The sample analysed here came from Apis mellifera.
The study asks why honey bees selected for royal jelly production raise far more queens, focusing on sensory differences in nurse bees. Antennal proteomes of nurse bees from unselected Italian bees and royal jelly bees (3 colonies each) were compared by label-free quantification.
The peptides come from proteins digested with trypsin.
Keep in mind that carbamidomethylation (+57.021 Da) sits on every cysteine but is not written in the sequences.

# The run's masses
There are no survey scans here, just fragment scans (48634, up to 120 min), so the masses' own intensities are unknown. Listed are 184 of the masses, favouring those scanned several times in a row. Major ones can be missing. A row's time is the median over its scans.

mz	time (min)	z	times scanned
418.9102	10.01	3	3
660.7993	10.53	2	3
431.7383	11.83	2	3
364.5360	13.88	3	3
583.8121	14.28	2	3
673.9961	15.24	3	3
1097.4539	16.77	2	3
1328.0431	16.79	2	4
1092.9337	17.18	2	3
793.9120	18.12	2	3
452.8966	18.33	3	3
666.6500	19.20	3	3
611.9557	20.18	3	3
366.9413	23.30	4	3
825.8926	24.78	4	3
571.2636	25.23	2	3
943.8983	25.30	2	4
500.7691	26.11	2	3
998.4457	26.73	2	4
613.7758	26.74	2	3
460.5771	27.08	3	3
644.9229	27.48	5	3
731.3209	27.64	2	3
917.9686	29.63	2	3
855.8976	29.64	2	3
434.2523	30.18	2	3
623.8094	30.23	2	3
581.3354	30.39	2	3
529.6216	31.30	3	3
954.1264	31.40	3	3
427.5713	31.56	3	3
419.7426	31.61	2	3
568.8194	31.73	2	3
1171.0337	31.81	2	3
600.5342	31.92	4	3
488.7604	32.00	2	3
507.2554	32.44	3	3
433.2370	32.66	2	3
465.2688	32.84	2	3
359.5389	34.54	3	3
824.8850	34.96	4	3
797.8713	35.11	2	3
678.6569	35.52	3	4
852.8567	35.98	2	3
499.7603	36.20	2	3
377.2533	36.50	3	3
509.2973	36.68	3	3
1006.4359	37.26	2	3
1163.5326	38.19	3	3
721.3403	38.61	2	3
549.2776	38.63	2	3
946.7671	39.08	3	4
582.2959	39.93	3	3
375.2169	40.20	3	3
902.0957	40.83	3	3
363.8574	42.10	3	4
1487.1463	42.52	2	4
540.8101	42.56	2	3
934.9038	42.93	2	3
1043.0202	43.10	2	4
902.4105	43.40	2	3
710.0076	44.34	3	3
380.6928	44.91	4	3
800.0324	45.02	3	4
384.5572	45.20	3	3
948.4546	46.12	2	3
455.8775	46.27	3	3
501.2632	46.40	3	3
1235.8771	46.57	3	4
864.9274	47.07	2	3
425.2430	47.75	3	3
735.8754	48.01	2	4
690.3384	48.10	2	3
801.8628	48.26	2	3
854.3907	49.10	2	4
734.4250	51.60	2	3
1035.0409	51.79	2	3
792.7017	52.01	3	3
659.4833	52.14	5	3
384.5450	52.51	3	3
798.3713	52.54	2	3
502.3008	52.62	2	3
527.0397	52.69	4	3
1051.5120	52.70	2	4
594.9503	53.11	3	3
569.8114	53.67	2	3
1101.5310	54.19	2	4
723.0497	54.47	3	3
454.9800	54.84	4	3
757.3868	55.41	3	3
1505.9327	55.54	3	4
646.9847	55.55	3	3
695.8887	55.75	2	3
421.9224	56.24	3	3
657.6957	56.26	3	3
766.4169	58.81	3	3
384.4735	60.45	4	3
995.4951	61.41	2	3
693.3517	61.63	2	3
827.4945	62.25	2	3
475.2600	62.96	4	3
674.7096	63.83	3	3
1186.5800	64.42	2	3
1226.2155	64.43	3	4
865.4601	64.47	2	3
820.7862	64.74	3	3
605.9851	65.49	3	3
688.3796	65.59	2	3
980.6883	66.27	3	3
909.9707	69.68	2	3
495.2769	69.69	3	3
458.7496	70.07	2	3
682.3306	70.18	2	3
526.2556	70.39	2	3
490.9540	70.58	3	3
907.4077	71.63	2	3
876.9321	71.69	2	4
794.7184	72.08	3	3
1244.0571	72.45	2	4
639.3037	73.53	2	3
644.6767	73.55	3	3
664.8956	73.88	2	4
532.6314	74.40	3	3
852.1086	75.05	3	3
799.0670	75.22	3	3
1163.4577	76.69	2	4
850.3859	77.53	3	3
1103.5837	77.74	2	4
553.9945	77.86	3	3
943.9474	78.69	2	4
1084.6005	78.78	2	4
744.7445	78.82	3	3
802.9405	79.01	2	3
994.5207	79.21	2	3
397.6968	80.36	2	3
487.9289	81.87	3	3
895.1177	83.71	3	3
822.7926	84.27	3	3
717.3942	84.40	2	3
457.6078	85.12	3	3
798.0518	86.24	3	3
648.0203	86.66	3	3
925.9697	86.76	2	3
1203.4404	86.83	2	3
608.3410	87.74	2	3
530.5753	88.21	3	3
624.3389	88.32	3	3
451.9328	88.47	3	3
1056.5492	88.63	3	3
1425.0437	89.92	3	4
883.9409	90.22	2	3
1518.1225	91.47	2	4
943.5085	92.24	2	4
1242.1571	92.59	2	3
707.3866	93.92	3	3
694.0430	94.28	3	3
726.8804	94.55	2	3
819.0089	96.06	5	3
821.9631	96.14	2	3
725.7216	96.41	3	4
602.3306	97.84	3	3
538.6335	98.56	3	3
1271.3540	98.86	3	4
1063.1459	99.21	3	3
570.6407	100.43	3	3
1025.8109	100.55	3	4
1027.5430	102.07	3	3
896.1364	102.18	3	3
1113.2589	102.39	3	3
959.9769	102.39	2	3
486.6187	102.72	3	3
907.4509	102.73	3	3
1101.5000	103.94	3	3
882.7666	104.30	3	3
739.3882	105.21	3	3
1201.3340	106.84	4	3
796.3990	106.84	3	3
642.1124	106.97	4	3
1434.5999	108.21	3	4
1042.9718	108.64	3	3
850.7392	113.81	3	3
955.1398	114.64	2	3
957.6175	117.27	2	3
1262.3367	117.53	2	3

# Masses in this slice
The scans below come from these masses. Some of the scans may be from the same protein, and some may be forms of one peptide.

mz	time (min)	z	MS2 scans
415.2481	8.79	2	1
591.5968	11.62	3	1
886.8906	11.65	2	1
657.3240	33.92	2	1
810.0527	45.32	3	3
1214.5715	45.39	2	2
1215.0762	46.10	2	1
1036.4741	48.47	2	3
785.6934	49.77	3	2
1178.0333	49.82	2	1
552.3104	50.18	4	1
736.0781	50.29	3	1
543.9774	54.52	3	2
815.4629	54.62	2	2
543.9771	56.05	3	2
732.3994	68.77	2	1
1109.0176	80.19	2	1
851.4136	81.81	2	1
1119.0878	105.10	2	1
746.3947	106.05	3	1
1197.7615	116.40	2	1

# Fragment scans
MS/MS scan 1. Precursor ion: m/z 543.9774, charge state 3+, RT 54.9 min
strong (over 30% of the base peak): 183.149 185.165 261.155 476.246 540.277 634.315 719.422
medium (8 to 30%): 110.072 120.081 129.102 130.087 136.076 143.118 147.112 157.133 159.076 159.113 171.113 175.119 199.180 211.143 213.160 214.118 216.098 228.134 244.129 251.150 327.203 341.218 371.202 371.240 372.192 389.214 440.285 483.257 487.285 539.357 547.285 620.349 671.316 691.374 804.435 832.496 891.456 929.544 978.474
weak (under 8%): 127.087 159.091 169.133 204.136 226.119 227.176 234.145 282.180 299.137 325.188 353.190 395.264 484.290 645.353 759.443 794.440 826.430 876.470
Explained peaks: 147.112 is y1, 261.155 is y2, 389.214 is y3, 476.246 is y4, 547.285 is y5, 634.315 is y6, 891.456 is y9, 978.474 is y10, 213.160 is b2, 440.285 is b4, 539.357 is b5, 129.102 is y1-H2O, 130.087 is y1-NH3, 244.129 is y2-NH3, 371.202 is y3-H2O, 372.192 is y3-NH3, 185.165 is a2, 327.203 is internal LNV, 341.218 is internal LLN
Plausible peptides:
* VLLNVISSGISASQNK, firm, 99%

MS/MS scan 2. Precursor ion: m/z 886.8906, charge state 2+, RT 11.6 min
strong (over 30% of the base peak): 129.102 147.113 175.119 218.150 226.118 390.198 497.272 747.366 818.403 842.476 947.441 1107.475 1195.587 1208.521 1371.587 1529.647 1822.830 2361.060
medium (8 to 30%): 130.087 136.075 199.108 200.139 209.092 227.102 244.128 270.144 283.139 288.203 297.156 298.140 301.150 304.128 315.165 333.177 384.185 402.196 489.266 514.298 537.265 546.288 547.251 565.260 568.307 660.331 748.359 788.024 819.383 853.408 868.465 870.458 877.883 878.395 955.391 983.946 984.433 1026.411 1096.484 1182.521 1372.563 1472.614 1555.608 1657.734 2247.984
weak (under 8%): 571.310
Explained peaks: 147.113 is y1, 218.150 is y2, 333.177 is y3, 390.198 is y4, 489.266 is y5, 546.288 is y6, 660.331 is y7, 747.366 is y8, 818.403 is y9, 947.441 is y10, 1107.475 is y11, 1208.521 is y12, 1371.587 is y13, 1472.614 is y14, 1529.647 is y15, 1657.734 is y16, 244.128 is b2, 301.150 is b3, 402.196 is b4, 565.260 is b5, 955.391 is b8, 1026.411 is b9, 1555.608 is b15, 129.102 is y1-H2O, 130.087 is y1-NH3, 200.139 is y2-H2O, 315.165 is y3-H2O, 226.118 is b2-H2O, 227.102 is b2-NH3, 283.139 is b3-H2O, 384.185 is b4-H2O, 547.251 is b5-H2O, 537.265 is a5, 877.883 is precursor-H2O++, 136.075 is imm Y
Plausible peptides:
* DKGTYTCEASNGVGDAK, firm, 99%

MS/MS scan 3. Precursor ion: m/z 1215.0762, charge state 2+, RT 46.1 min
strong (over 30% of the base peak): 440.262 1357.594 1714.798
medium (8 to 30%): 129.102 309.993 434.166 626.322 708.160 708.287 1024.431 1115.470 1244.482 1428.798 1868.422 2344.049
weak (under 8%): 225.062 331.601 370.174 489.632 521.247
Explained peaks: 440.262 is y4, 626.322 is y6, 1115.470 is y10, 1357.594 is y12, 1714.798 is y15
Plausible peptides:
* INENDKPFLIECEAEGEPAPR selected as M+1, good, 85%

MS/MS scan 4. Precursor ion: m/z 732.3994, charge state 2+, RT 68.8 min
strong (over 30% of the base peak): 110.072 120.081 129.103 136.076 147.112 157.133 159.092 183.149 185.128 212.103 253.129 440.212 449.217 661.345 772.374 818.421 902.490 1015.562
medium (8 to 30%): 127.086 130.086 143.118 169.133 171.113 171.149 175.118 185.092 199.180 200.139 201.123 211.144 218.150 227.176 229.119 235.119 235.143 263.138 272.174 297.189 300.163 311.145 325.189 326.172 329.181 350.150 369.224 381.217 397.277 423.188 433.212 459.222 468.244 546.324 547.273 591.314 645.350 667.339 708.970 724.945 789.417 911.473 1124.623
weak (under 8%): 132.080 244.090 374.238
Explained peaks: 147.112 is y1, 374.238 is y4, 546.324 is y6, 661.345 is y7, 789.417 is y8, 902.490 is y9, 1015.562 is y10, 263.138 is b2, 449.217 is b3, 129.103 is y1-H2O, 130.086 is y1-NH3, 772.374 is y8-NH3, 235.143 is a2, 136.076 is imm Y, 159.092 is imm W
Plausible peptides:
* VYWLIQDTAGGIK, firm, 99%

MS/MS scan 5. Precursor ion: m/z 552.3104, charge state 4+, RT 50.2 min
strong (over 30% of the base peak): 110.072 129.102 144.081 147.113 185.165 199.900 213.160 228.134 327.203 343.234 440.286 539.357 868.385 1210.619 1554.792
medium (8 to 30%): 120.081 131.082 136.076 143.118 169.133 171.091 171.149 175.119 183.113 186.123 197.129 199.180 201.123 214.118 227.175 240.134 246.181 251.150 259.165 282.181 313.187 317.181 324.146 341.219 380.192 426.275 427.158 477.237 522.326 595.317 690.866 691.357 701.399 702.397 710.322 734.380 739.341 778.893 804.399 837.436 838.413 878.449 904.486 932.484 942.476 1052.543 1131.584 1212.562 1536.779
Against scan 1, this peptide measures about 576.30 Da heavier. Shared peaks include that scan's b2, b4, b5 and y1. Shifted by that mass: that scan's y4 to 1052.543 (y9 here), y6 to 1210.619 (y11 here), y10 to 1554.792 (y15 here).
Explained peaks: 147.113 is y1, 246.181 is y2, 343.234 is y3, 595.317 is y5, 1052.543 is y9, 1210.619 is y11, 690.866 is y13++, 734.380 is y14++, 1554.792 is y15, 213.160 is b2, 440.286 is b4, 539.357 is b5, 129.102 is y1-H2O, 1536.779 is y15-H2O, 522.326 is b5-NH3, 185.165 is a2, 327.203 is internal LNV, 341.219 is internal LLN, 110.072 is imm H
Plausible peptides:
* VLLNVISSGISASQNKHDPVK, firm, 99%

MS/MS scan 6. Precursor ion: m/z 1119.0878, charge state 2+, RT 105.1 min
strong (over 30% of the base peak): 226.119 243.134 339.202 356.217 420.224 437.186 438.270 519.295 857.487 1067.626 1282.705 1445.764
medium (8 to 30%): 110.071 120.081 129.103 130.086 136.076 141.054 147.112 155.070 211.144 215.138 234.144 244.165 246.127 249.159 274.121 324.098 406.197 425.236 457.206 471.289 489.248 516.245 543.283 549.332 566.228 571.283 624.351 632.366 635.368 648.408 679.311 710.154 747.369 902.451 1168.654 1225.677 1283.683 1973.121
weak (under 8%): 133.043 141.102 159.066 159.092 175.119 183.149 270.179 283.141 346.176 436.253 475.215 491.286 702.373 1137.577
Explained peaks: 147.112 is y1, 234.144 is y2, 420.224 is y3, 519.295 is y4, 632.366 is y5, 857.487 is y7, 1067.626 is y9, 1168.654 is y10, 1225.677 is y11, 1282.705 is y12, 1445.764 is y13, 243.134 is b2, 356.217 is b3, 679.311 is b5, 129.103 is y1-H2O, 130.086 is y1-NH3, 215.138 is a2, 183.149 is internal PL-CO, 211.144 is internal PL, 226.119 is internal PQ, 246.127 is internal CI-CO, 274.121 is internal CI, 324.098 is internal YC, 339.202 is internal LPQ, 406.197 is internal ELY, 436.253 is internal PLPQ, 437.186 is internal LYC, 438.270 is internal PQIV, 566.228 is internal ELYC, 624.351 is internal PQIVW, 648.408 is internal PLPQIV, 133.043 is imm C(cam), 136.076 is imm Y, 159.092 is imm W
Plausible peptides:
* IELYCIYGGTPLPQIVWSK, firm, 99%

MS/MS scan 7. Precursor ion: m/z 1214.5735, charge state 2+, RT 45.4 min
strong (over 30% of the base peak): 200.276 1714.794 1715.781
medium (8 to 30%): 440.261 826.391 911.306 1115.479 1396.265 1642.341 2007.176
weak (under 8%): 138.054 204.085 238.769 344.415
Explained peaks: 440.261 is y4, 826.391 is y8, 1115.479 is y10, 1714.794 is y15
Plausible peptides:
* INENDKPFLIECEAEGEPAPR, tentative, 60%

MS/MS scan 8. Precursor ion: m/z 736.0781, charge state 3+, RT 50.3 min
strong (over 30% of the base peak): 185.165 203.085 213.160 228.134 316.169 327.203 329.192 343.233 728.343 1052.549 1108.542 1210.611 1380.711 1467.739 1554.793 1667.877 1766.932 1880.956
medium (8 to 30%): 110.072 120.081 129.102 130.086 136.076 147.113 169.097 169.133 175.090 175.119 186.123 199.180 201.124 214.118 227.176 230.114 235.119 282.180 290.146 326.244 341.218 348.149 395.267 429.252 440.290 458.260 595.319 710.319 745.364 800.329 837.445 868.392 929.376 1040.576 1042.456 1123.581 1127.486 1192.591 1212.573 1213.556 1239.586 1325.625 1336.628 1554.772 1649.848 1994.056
Same neutral mass as scan 5, in a different charge state and at about the same time. Shared peaks include that scan's b2, b4, y1, y3, y5, y9, y11 and y15.
Explained peaks: 147.113 is y1, 343.233 is y3, 458.260 is y4, 595.319 is y5, 837.445 is y7, 1052.549 is y9, 1123.581 is y10, 1210.611 is y11, 1380.711 is y13, 1467.739 is y14, 1554.793 is y15, 1667.877 is y16, 1766.932 is y17, 1880.956 is y18, 1994.056 is y19, 213.160 is b2, 326.244 is b3, 440.290 is b4, 129.102 is y1-H2O, 130.086 is y1-NH3, 1192.591 is y11-H2O, 1649.848 is y16-H2O, 185.165 is a2, 186.123 is internal NV-CO, 199.180 is internal LL-CO, 201.124 is internal IS, 214.118 is internal NV, 227.176 is internal LL, 228.134 is internal LN, 327.203 is internal LNV, 341.218 is internal LLN, 110.072 is imm H
Plausible peptides:
* VLLNVISSGISASQNKHDPVK, firm, 99%

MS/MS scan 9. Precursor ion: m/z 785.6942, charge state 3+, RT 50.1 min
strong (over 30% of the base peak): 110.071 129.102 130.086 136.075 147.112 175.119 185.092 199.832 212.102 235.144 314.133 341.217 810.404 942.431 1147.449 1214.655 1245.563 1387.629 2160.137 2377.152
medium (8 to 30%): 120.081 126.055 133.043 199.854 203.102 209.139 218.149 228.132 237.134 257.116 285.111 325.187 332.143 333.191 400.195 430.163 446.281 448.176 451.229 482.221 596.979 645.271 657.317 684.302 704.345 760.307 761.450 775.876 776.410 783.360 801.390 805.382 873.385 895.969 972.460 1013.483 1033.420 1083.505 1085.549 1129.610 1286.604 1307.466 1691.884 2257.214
Explained peaks: 147.112 is y1, 218.149 is y2, 704.345 is y6, 805.382 is y7, 1013.483 is y9, 1286.604 is y11, 1387.629 is y12, 203.102 is b2, 332.143 is b3, 129.102 is y1-H2O, 130.086 is y1-NH3, 185.092 is b2-H2O, 314.133 is b3-H2O, 110.071 is imm H, 133.043 is imm C(cam), 136.075 is imm Y
Plausible peptides:
* TTELDSGTYTCIAHTELDEAK, firm, 99%

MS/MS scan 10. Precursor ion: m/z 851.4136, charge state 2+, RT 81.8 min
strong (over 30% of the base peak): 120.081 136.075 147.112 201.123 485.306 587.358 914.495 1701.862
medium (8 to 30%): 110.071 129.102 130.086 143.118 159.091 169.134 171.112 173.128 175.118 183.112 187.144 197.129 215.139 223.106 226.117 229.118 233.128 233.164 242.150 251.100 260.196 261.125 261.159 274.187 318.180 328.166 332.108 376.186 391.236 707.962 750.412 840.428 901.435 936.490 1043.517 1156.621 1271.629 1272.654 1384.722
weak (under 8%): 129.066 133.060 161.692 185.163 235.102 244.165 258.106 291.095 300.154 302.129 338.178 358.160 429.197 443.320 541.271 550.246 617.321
Explained peaks: 147.112 is y1, 260.196 is y2, 391.236 is y3, 587.358 is y5, 750.412 is y6, 936.490 is y7, 229.118 is b2, 129.102 is y1-H2O, 130.086 is y1-NH3, 201.123 is a2, 328.166 is internal PVM, 136.075 is imm Y, 159.091 is imm W
Plausible peptides:
* IDYSSAEWYPVMLK, firm, 99%
Another precursor seems to contribute: AVFIDLEPTVVDEVR [z=2] - 171.112 is b2, 175.118 is y1, 274.187 is y2, 318.180 is b3, 617.321 is y5, 914.495 is y8, 1156.621 is y10, 1384.722 is y12

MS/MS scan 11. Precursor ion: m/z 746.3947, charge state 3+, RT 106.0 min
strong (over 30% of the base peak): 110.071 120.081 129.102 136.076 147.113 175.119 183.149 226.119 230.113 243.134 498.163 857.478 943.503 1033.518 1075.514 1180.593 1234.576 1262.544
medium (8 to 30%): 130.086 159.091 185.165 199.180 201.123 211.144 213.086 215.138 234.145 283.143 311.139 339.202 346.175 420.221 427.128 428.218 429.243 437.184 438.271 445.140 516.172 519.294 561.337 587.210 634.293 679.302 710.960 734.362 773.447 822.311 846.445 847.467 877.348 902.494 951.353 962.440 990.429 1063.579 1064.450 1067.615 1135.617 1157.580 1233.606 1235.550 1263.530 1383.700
Same neutral mass as scan 6, in a different charge state. Recurring here: scan 6's b2, b5, y1, y2, y3, y4, y7 and y9.
Explained peaks: 147.113 is y1, 234.145 is y2, 420.221 is y3, 519.294 is y4, 857.478 is y7, 429.243 is y7++, 1067.615 is y9, 243.134 is b2, 679.302 is b5, 129.102 is y1-H2O, 130.086 is y1-NH3, 215.138 is a2, 339.202 is internal LPQ, 437.184 is internal LYC, 438.271 is internal PQIV, 136.076 is imm Y, 159.091 is imm W
Plausible peptides:
* IELYCIYGGTPLPQIVWSK, good, 90%

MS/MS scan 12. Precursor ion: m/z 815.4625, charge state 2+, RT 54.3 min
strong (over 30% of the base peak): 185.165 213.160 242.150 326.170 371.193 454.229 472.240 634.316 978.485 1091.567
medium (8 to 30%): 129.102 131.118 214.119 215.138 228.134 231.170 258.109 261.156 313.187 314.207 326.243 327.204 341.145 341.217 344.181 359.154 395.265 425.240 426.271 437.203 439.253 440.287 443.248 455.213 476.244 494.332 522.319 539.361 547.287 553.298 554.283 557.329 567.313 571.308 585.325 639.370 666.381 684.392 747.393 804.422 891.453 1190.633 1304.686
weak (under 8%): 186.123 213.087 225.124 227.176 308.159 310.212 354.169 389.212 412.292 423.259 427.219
The same neutral mass as scan 1, at another charge. Recurring here: scan 1's b5, y2, y3, y4, y5, y6, y9 and y10.
Explained peaks: 261.156 is y2, 389.212 is y3, 476.244 is y4, 547.287 is y5, 634.316 is y6, 747.393 is y7, 804.422 is y8, 891.453 is y9, 978.485 is y10, 1091.567 is y11, 1190.633 is y12, 1304.686 is y13, 213.160 is b2, 326.243 is b3, 440.287 is b4, 539.361 is b5, 129.102 is y1-H2O, 423.259 is b4-NH3, 185.165 is a2, 412.292 is a4, 186.123 is internal NV-CO, 214.119 is internal NV, 227.176 is internal LL, 228.134 is internal LN, 327.204 is internal LNV, 341.217 is internal LLN
Plausible peptides:
* VLLNVISSGISASQNK, firm, 99%

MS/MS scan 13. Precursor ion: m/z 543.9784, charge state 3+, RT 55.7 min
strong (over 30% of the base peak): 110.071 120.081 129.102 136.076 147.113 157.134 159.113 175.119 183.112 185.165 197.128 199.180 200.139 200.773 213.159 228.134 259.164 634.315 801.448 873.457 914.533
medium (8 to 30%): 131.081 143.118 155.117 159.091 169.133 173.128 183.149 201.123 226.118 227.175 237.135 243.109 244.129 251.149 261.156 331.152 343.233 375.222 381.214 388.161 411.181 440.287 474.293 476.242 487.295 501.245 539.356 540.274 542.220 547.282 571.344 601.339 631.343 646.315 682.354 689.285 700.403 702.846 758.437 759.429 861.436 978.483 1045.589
Same neutral mass as scan 12, at another charge. Shared peaks include scan 12's b2, b4, b5, y2, y4, y5, y6 and y10.
Explained peaks: 147.113 is y1, 261.156 is y2, 131.081 is y2++, 476.242 is y4, 547.282 is y5, 634.315 is y6, 978.483 is y10, 213.159 is b2, 440.287 is b4, 539.356 is b5, 129.102 is y1-H2O, 244.129 is y2-NH3, 185.165 is a2
Plausible peptides:
* VLLNVISSGISASQNK, firm, 99%

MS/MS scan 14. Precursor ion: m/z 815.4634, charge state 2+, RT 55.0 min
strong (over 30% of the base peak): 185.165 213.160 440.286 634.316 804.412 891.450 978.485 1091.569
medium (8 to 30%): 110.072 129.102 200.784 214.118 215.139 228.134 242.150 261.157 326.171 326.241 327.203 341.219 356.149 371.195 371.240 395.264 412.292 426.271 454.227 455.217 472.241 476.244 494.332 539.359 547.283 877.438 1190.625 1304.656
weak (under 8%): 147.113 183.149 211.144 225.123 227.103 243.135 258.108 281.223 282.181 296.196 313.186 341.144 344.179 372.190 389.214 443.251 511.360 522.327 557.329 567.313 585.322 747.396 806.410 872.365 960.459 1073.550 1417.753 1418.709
Same neutral mass as scan 13, in a different charge state. Shared peaks include scan 13's b4, b5, y1, y2, y4, y5, y6 and y10.
Explained peaks: 147.113 is y1, 261.157 is y2, 389.214 is y3, 476.244 is y4, 547.283 is y5, 634.316 is y6, 747.396 is y7, 804.412 is y8, 891.450 is y9, 978.485 is y10, 1091.569 is y11, 1190.625 is y12, 1417.753 is y14, 213.160 is b2, 326.241 is b3, 440.286 is b4, 539.359 is b5, 129.102 is y1-H2O, 372.190 is y3-NH3, 960.459 is y10-H2O, 1073.550 is y11-H2O, 522.327 is b5-NH3, 185.165 is a2, 412.292 is a4, 511.360 is a5, 214.118 is internal NV, 228.134 is internal LN, 327.203 is internal LNV, 341.219 is internal LLN
Plausible peptides:
* VLLNVISSGISASQNK, firm, 99%

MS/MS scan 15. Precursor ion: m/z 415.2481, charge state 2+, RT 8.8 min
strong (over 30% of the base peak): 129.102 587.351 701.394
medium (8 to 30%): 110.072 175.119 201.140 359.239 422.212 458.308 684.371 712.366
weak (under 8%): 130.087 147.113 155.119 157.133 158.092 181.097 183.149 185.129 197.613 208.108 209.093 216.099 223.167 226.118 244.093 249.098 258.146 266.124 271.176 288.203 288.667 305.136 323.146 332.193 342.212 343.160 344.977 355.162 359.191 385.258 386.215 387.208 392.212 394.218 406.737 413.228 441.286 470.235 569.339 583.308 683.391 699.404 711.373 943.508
Explained peaks: 175.119 is y1, 288.203 is y2, 359.239 is y3, 458.308 is y4, 587.351 is y5, 701.394 is y6, 158.092 is y1-NH3, 271.176 is y2-NH3, 342.212 is y3-NH3, 441.286 is y4-NH3, 569.339 is y5-H2O, 684.371 is y6-NH3, 226.118 is b2-NH3, 355.162 is b3-NH3, 406.737 is precursor-NH3++, 157.133 is internal AL-CO, 185.129 is internal AL, 216.099 is internal NE-CO, 244.093 is internal NE, 343.160 is internal NEV
Plausible peptides:
* KNEVALR, firm, 99%

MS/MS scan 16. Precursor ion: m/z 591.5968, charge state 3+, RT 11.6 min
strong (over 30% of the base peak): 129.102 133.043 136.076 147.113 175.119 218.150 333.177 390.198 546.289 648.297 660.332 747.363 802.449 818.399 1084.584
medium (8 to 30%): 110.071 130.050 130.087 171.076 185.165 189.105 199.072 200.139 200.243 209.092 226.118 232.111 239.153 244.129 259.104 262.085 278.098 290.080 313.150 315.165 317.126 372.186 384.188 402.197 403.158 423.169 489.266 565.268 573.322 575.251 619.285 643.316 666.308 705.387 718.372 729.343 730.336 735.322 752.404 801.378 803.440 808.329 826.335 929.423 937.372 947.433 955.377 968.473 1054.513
Same neutral mass as scan 2, in a different charge state and at about the same time. The peaks in common include that scan's y3, y4, y5, y6, y7, y8, y9 and y10.
Explained peaks: 147.113 is y1, 218.150 is y2, 333.177 is y3, 390.198 is y4, 489.266 is y5, 546.289 is y6, 660.332 is y7, 747.363 is y8, 818.399 is y9, 947.433 is y10, 244.129 is b2, 402.197 is b4, 565.268 is b5, 666.308 is b6, 826.335 is b7, 955.377 is b8, 129.102 is y1-H2O, 130.087 is y1-NH3, 200.139 is y2-H2O, 315.165 is y3-H2O, 372.186 is y4-H2O, 729.343 is y8-H2O, 730.336 is y8-NH3, 801.378 is y9-NH3, 929.423 is y10-H2O, 226.118 is b2-H2O, 384.188 is b4-H2O, 648.297 is b6-H2O, 808.329 is b7-H2O, 937.372 is b8-H2O, 259.104 is internal SNG, 262.085 is internal TC, 290.080 is internal CE, 133.043 is imm C(cam), 136.076 is imm Y
Plausible peptides:
* DKGTYTCEASNGVGDAK, firm, 99%

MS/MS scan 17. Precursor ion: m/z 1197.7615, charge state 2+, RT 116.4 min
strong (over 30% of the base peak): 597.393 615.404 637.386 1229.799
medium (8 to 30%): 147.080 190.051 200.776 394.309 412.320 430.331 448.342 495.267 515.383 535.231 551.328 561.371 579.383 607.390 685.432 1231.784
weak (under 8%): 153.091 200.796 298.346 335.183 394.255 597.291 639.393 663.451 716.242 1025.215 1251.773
Explained peaks: no assignments
Plausible peptides: unidentified

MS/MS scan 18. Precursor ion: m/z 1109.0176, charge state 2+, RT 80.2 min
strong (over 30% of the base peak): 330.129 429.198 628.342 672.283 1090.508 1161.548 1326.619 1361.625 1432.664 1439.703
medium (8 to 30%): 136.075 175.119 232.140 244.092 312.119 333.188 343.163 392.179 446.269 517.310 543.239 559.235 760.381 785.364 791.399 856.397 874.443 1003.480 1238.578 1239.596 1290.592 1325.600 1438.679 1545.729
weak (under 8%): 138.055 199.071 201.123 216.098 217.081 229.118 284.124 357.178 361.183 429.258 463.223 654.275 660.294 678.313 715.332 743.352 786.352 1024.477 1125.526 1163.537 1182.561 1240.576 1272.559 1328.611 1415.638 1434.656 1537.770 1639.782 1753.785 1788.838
Explained peaks: 175.119 is y1, 232.140 is y2, 333.188 is y3, 446.269 is y4, 517.310 is y5, 874.443 is y8, 1003.480 is y9, 1090.508 is y10, 1161.548 is y11, 1290.592 is y12, 1361.625 is y13, 1432.664 is y14, 1545.729 is y15, 1788.838 is y17, 330.129 is b3, 429.198 is b4, 543.239 is b5, 672.283 is b6, 785.364 is b7, 856.397 is b8, 628.342 is y6-H2O, 1415.638 is y14-NH3, 312.119 is b3-H2O, 654.275 is b6-H2O, 1325.600 is b13-H2O, 199.071 is internal SE-H2O, 216.098 is internal NE-CO, 217.081 is internal SE, 244.092 is internal NE, 343.163 is internal EVN, 357.178 is internal NEI
Plausible peptides:
* [+42.0106]-ASEVNEIAAEASENNEAITGR, firm, 99%
Another precursor seems to contribute: DLYANTVLSGGTTMYPGIADR [z=2] - 229.118 is b2, 361.183 is y3, 392.179 is b3, 678.313 is b6, 791.399 is y7, 1238.578 is y12, 1537.770 is y15

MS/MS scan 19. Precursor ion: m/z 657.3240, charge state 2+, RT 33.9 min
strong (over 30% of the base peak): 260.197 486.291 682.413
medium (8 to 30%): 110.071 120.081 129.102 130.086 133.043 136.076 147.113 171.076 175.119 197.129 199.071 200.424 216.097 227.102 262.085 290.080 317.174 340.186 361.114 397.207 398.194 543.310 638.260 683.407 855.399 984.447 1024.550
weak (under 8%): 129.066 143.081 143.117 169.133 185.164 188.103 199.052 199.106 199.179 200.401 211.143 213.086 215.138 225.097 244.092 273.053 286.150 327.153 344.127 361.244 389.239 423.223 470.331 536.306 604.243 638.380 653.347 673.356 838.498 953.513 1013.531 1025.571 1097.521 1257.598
Explained peaks: 147.113 is y1, 260.197 is y2, 389.239 is y3, 486.291 is y4, 682.413 is y6, 838.498 is y8, 290.080 is b2, 361.114 is b3, 129.102 is y1-H2O, 130.086 is y1-NH3, 133.043 is a1, 262.085 is a2, 169.133 is internal VP-CO, 197.129 is internal VP, 199.106 is internal PE-CO, 227.102 is internal PE, 244.092 is internal ADG, 340.186 is internal PEI, 423.223 is internal PVPE, 536.306 is internal PVPEI
Plausible peptides:
* CEADGVPVPEIK, firm, 99%

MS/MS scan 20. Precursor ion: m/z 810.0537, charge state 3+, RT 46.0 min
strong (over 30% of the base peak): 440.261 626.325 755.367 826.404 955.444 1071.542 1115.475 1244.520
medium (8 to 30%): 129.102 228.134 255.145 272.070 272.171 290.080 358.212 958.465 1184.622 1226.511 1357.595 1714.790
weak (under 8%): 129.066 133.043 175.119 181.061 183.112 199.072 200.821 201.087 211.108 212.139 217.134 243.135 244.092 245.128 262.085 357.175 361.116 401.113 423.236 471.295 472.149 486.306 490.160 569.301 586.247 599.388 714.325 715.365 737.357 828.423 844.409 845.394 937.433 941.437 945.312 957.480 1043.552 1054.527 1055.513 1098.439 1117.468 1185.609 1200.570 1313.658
Explained peaks: 175.119 is y1, 272.171 is y2, 440.261 is y4, 569.301 is y5, 626.325 is y6, 755.367 is y7, 826.404 is y8, 955.444 is y9, 1115.475 is y10, 1244.520 is y11, 1357.595 is y12, 1714.790 is y15, 228.134 is b2, 357.175 is b3, 586.247 is b5, 958.465 is b8, 1071.542 is b9, 1184.622 is b10, 1313.658 is b11, 737.357 is b12++, 255.145 is y2-NH3, 423.236 is y4-NH3, 937.433 is y9-H2O, 1098.439 is y10-NH3, 1226.511 is y11-H2O, 211.108 is b2-NH3, 941.437 is b8-NH3, 1054.527 is b9-NH3, 1043.552 is a9, 201.087 is internal EA, 217.134 is internal PF-CO, 243.135 is internal IE, 244.092 is internal NE, 245.128 is internal PF, 262.085 is internal EC-CO, 272.070 is internal EC-H2O, 290.080 is internal EC, 358.212 is internal PFL, 361.116 is internal CEA, 471.295 is internal PFLI, 486.306 is internal KPFL, 490.160 is internal ECEA, 133.043 is imm C(cam)
Plausible peptides:
* INENDKPFLIECEAEGEPAPR, firm, 99%

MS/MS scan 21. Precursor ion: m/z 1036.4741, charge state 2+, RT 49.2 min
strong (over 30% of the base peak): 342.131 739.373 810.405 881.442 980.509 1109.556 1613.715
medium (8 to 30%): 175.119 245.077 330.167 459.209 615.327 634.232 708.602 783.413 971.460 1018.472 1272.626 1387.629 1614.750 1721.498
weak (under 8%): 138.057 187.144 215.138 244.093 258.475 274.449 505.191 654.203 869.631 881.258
Explained peaks: 175.119 is y1, 739.373 is y7, 810.405 is y8, 881.442 is y9, 980.509 is y10, 1109.556 is y11, 1272.626 is y12, 1387.629 is y13, 1613.715 is y15, 215.138 is b2, 330.167 is b3, 459.209 is b4, 187.144 is a2, 245.077 is internal DE, 342.131 is internal DEP, 505.191 is internal PEDY, 634.232 is internal PEDYE
Plausible peptides:
* ITDEPEDYEVAAGSTATFR, firm, 99%

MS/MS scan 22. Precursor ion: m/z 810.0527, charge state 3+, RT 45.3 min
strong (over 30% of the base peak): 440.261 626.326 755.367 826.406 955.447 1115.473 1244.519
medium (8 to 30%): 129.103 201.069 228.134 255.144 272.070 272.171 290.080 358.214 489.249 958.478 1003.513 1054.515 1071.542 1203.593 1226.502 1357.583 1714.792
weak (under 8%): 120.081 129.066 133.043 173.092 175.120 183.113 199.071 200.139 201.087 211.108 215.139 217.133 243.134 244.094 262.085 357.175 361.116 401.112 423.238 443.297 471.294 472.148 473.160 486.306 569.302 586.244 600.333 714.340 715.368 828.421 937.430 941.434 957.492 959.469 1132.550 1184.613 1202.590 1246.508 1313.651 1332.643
Same precursor as scan 20. Recurring here: scan 20's y5, y6, y7, y8, y9, y10, y11 and y15.
Explained peaks: 175.120 is y1, 272.171 is y2, 440.261 is y4, 569.302 is y5, 626.326 is y6, 755.367 is y7, 826.406 is y8, 955.447 is y9, 1115.473 is y10, 1244.519 is y11, 1714.792 is y15, 228.134 is b2, 357.175 is b3, 586.244 is b5, 714.340 is b6, 1071.542 is b9, 1184.613 is b10, 255.144 is y2-NH3, 423.238 is y4-NH3, 937.430 is y9-H2O, 1226.502 is y11-H2O, 211.108 is b2-NH3, 941.434 is b8-NH3, 1054.515 is b9-NH3, 200.139 is a2, 173.092 is internal EA-CO, 201.087 is internal EA, 215.139 is internal IE-CO, 243.134 is internal IE, 244.094 is internal NE, 262.085 is internal EC-CO, 272.070 is internal EC-H2O, 290.080 is internal EC, 358.214 is internal PFL, 361.116 is internal CEA, 471.294 is internal PFLI, 473.160 is internal NEND, 486.306 is internal KPFL, 120.081 is imm F, 133.043 is imm C(cam)
Plausible peptides:
* INENDKPFLIECEAEGEPAPR, firm, 99%

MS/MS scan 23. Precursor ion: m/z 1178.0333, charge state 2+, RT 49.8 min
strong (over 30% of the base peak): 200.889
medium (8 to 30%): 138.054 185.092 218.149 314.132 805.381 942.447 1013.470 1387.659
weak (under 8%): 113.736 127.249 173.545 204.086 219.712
The same neutral mass as scan 9, in a different charge state and at about the same time. The peaks in common include scan 9's y2, y7, y9 and y12.
Explained peaks: 218.149 is y2, 805.381 is y7, 942.447 is y8, 1013.470 is y9, 1387.659 is y12, 185.092 is b2-H2O, 314.132 is b3-H2O
Plausible peptides:
* TTELDSGTYTCIAHTELDEAK, good, 90%

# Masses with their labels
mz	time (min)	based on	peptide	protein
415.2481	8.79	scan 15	KNEVALR	Neuroglian isoform X1 (A0A7M7MKH7)
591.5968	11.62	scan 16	DKGTYTCEASNGVGDAK	Neuroglian isoform X1 (A0A7M7MKH7)
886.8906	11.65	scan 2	DKGTYTCEASNGVGDAK	Neuroglian isoform X1 (A0A7M7MKH7)
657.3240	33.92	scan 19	CEADGVPVPEIK	Neuroglian isoform X1 (A0A7M7MKH7)
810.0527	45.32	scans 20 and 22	INENDKPFLIECEAEGEPAPR	Neuroglian isoform X1 (A0A7M7MKH7)
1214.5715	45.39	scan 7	INENDKPFLIECEAEGEPAPR (uncertain)	Neuroglian isoform X1 (A0A7M7MKH7), if the peptide is right
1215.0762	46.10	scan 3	INENDKPFLIECEAEGEPAPR selected as M+1	Neuroglian isoform X1 (A0A7M7MKH7)
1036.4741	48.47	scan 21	ITDEPEDYEVAAGSTATFR	Neuroglian isoform X1 (A0A7M7MKH7)
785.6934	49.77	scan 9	TTELDSGTYTCIAHTELDEAK	Neuroglian isoform X1 (A0A7M7MKH7)
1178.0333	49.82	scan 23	TTELDSGTYTCIAHTELDEAK	Neuroglian isoform X1 (A0A7M7MKH7)
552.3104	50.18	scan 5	VLLNVISSGISASQNKHDPVK	Neuroglian isoform X1 (A0A7M7MKH7)
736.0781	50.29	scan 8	VLLNVISSGISASQNKHDPVK	Neuroglian isoform X1 (A0A7M7MKH7)
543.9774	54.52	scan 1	VLLNVISSGISASQNK	Neuroglian isoform X1 (A0A7M7MKH7)
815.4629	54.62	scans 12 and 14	VLLNVISSGISASQNK	Neuroglian isoform X1 (A0A7M7MKH7)
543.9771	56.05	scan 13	VLLNVISSGISASQNK	Neuroglian isoform X1 (A0A7M7MKH7)
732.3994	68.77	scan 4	VYWLIQDTAGGIK	Neuroglian isoform X1 (A0A7M7MKH7)
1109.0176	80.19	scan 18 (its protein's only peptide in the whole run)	[+42.0106]-ASEVNEIAAEASENNEAITGR	Minor histocompatibility antigen H13 (A0A7M7H0N1) (rests on one peptide)
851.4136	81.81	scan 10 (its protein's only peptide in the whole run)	IDYSSAEWYPVMLK	Clavesin-2 (A0A7M7TFW3) (rests on one peptide)
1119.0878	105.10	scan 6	IELYCIYGGTPLPQIVWSK	Neuroglian isoform X1 (A0A7M7MKH7)
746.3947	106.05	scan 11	IELYCIYGGTPLPQIVWSK	Neuroglian isoform X1 (A0A7M7MKH7)
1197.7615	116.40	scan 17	unknown	-

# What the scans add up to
- Scans 1, 2, 3, 4, 5, 6, 8, 9, 11, 12, 13, 14, 15, 16, 19, 20, 21, 22 and 23: 10 peptides of Neuroglian isoform X1 (411829, A0A7M7MKH7). These scans cover residues 43-63, 161-173, 222-242, 248-254, 258-276, 305-321, 354-365, 517-535 and 578-598 of its 1251 residues. Scan 7 may belong here too.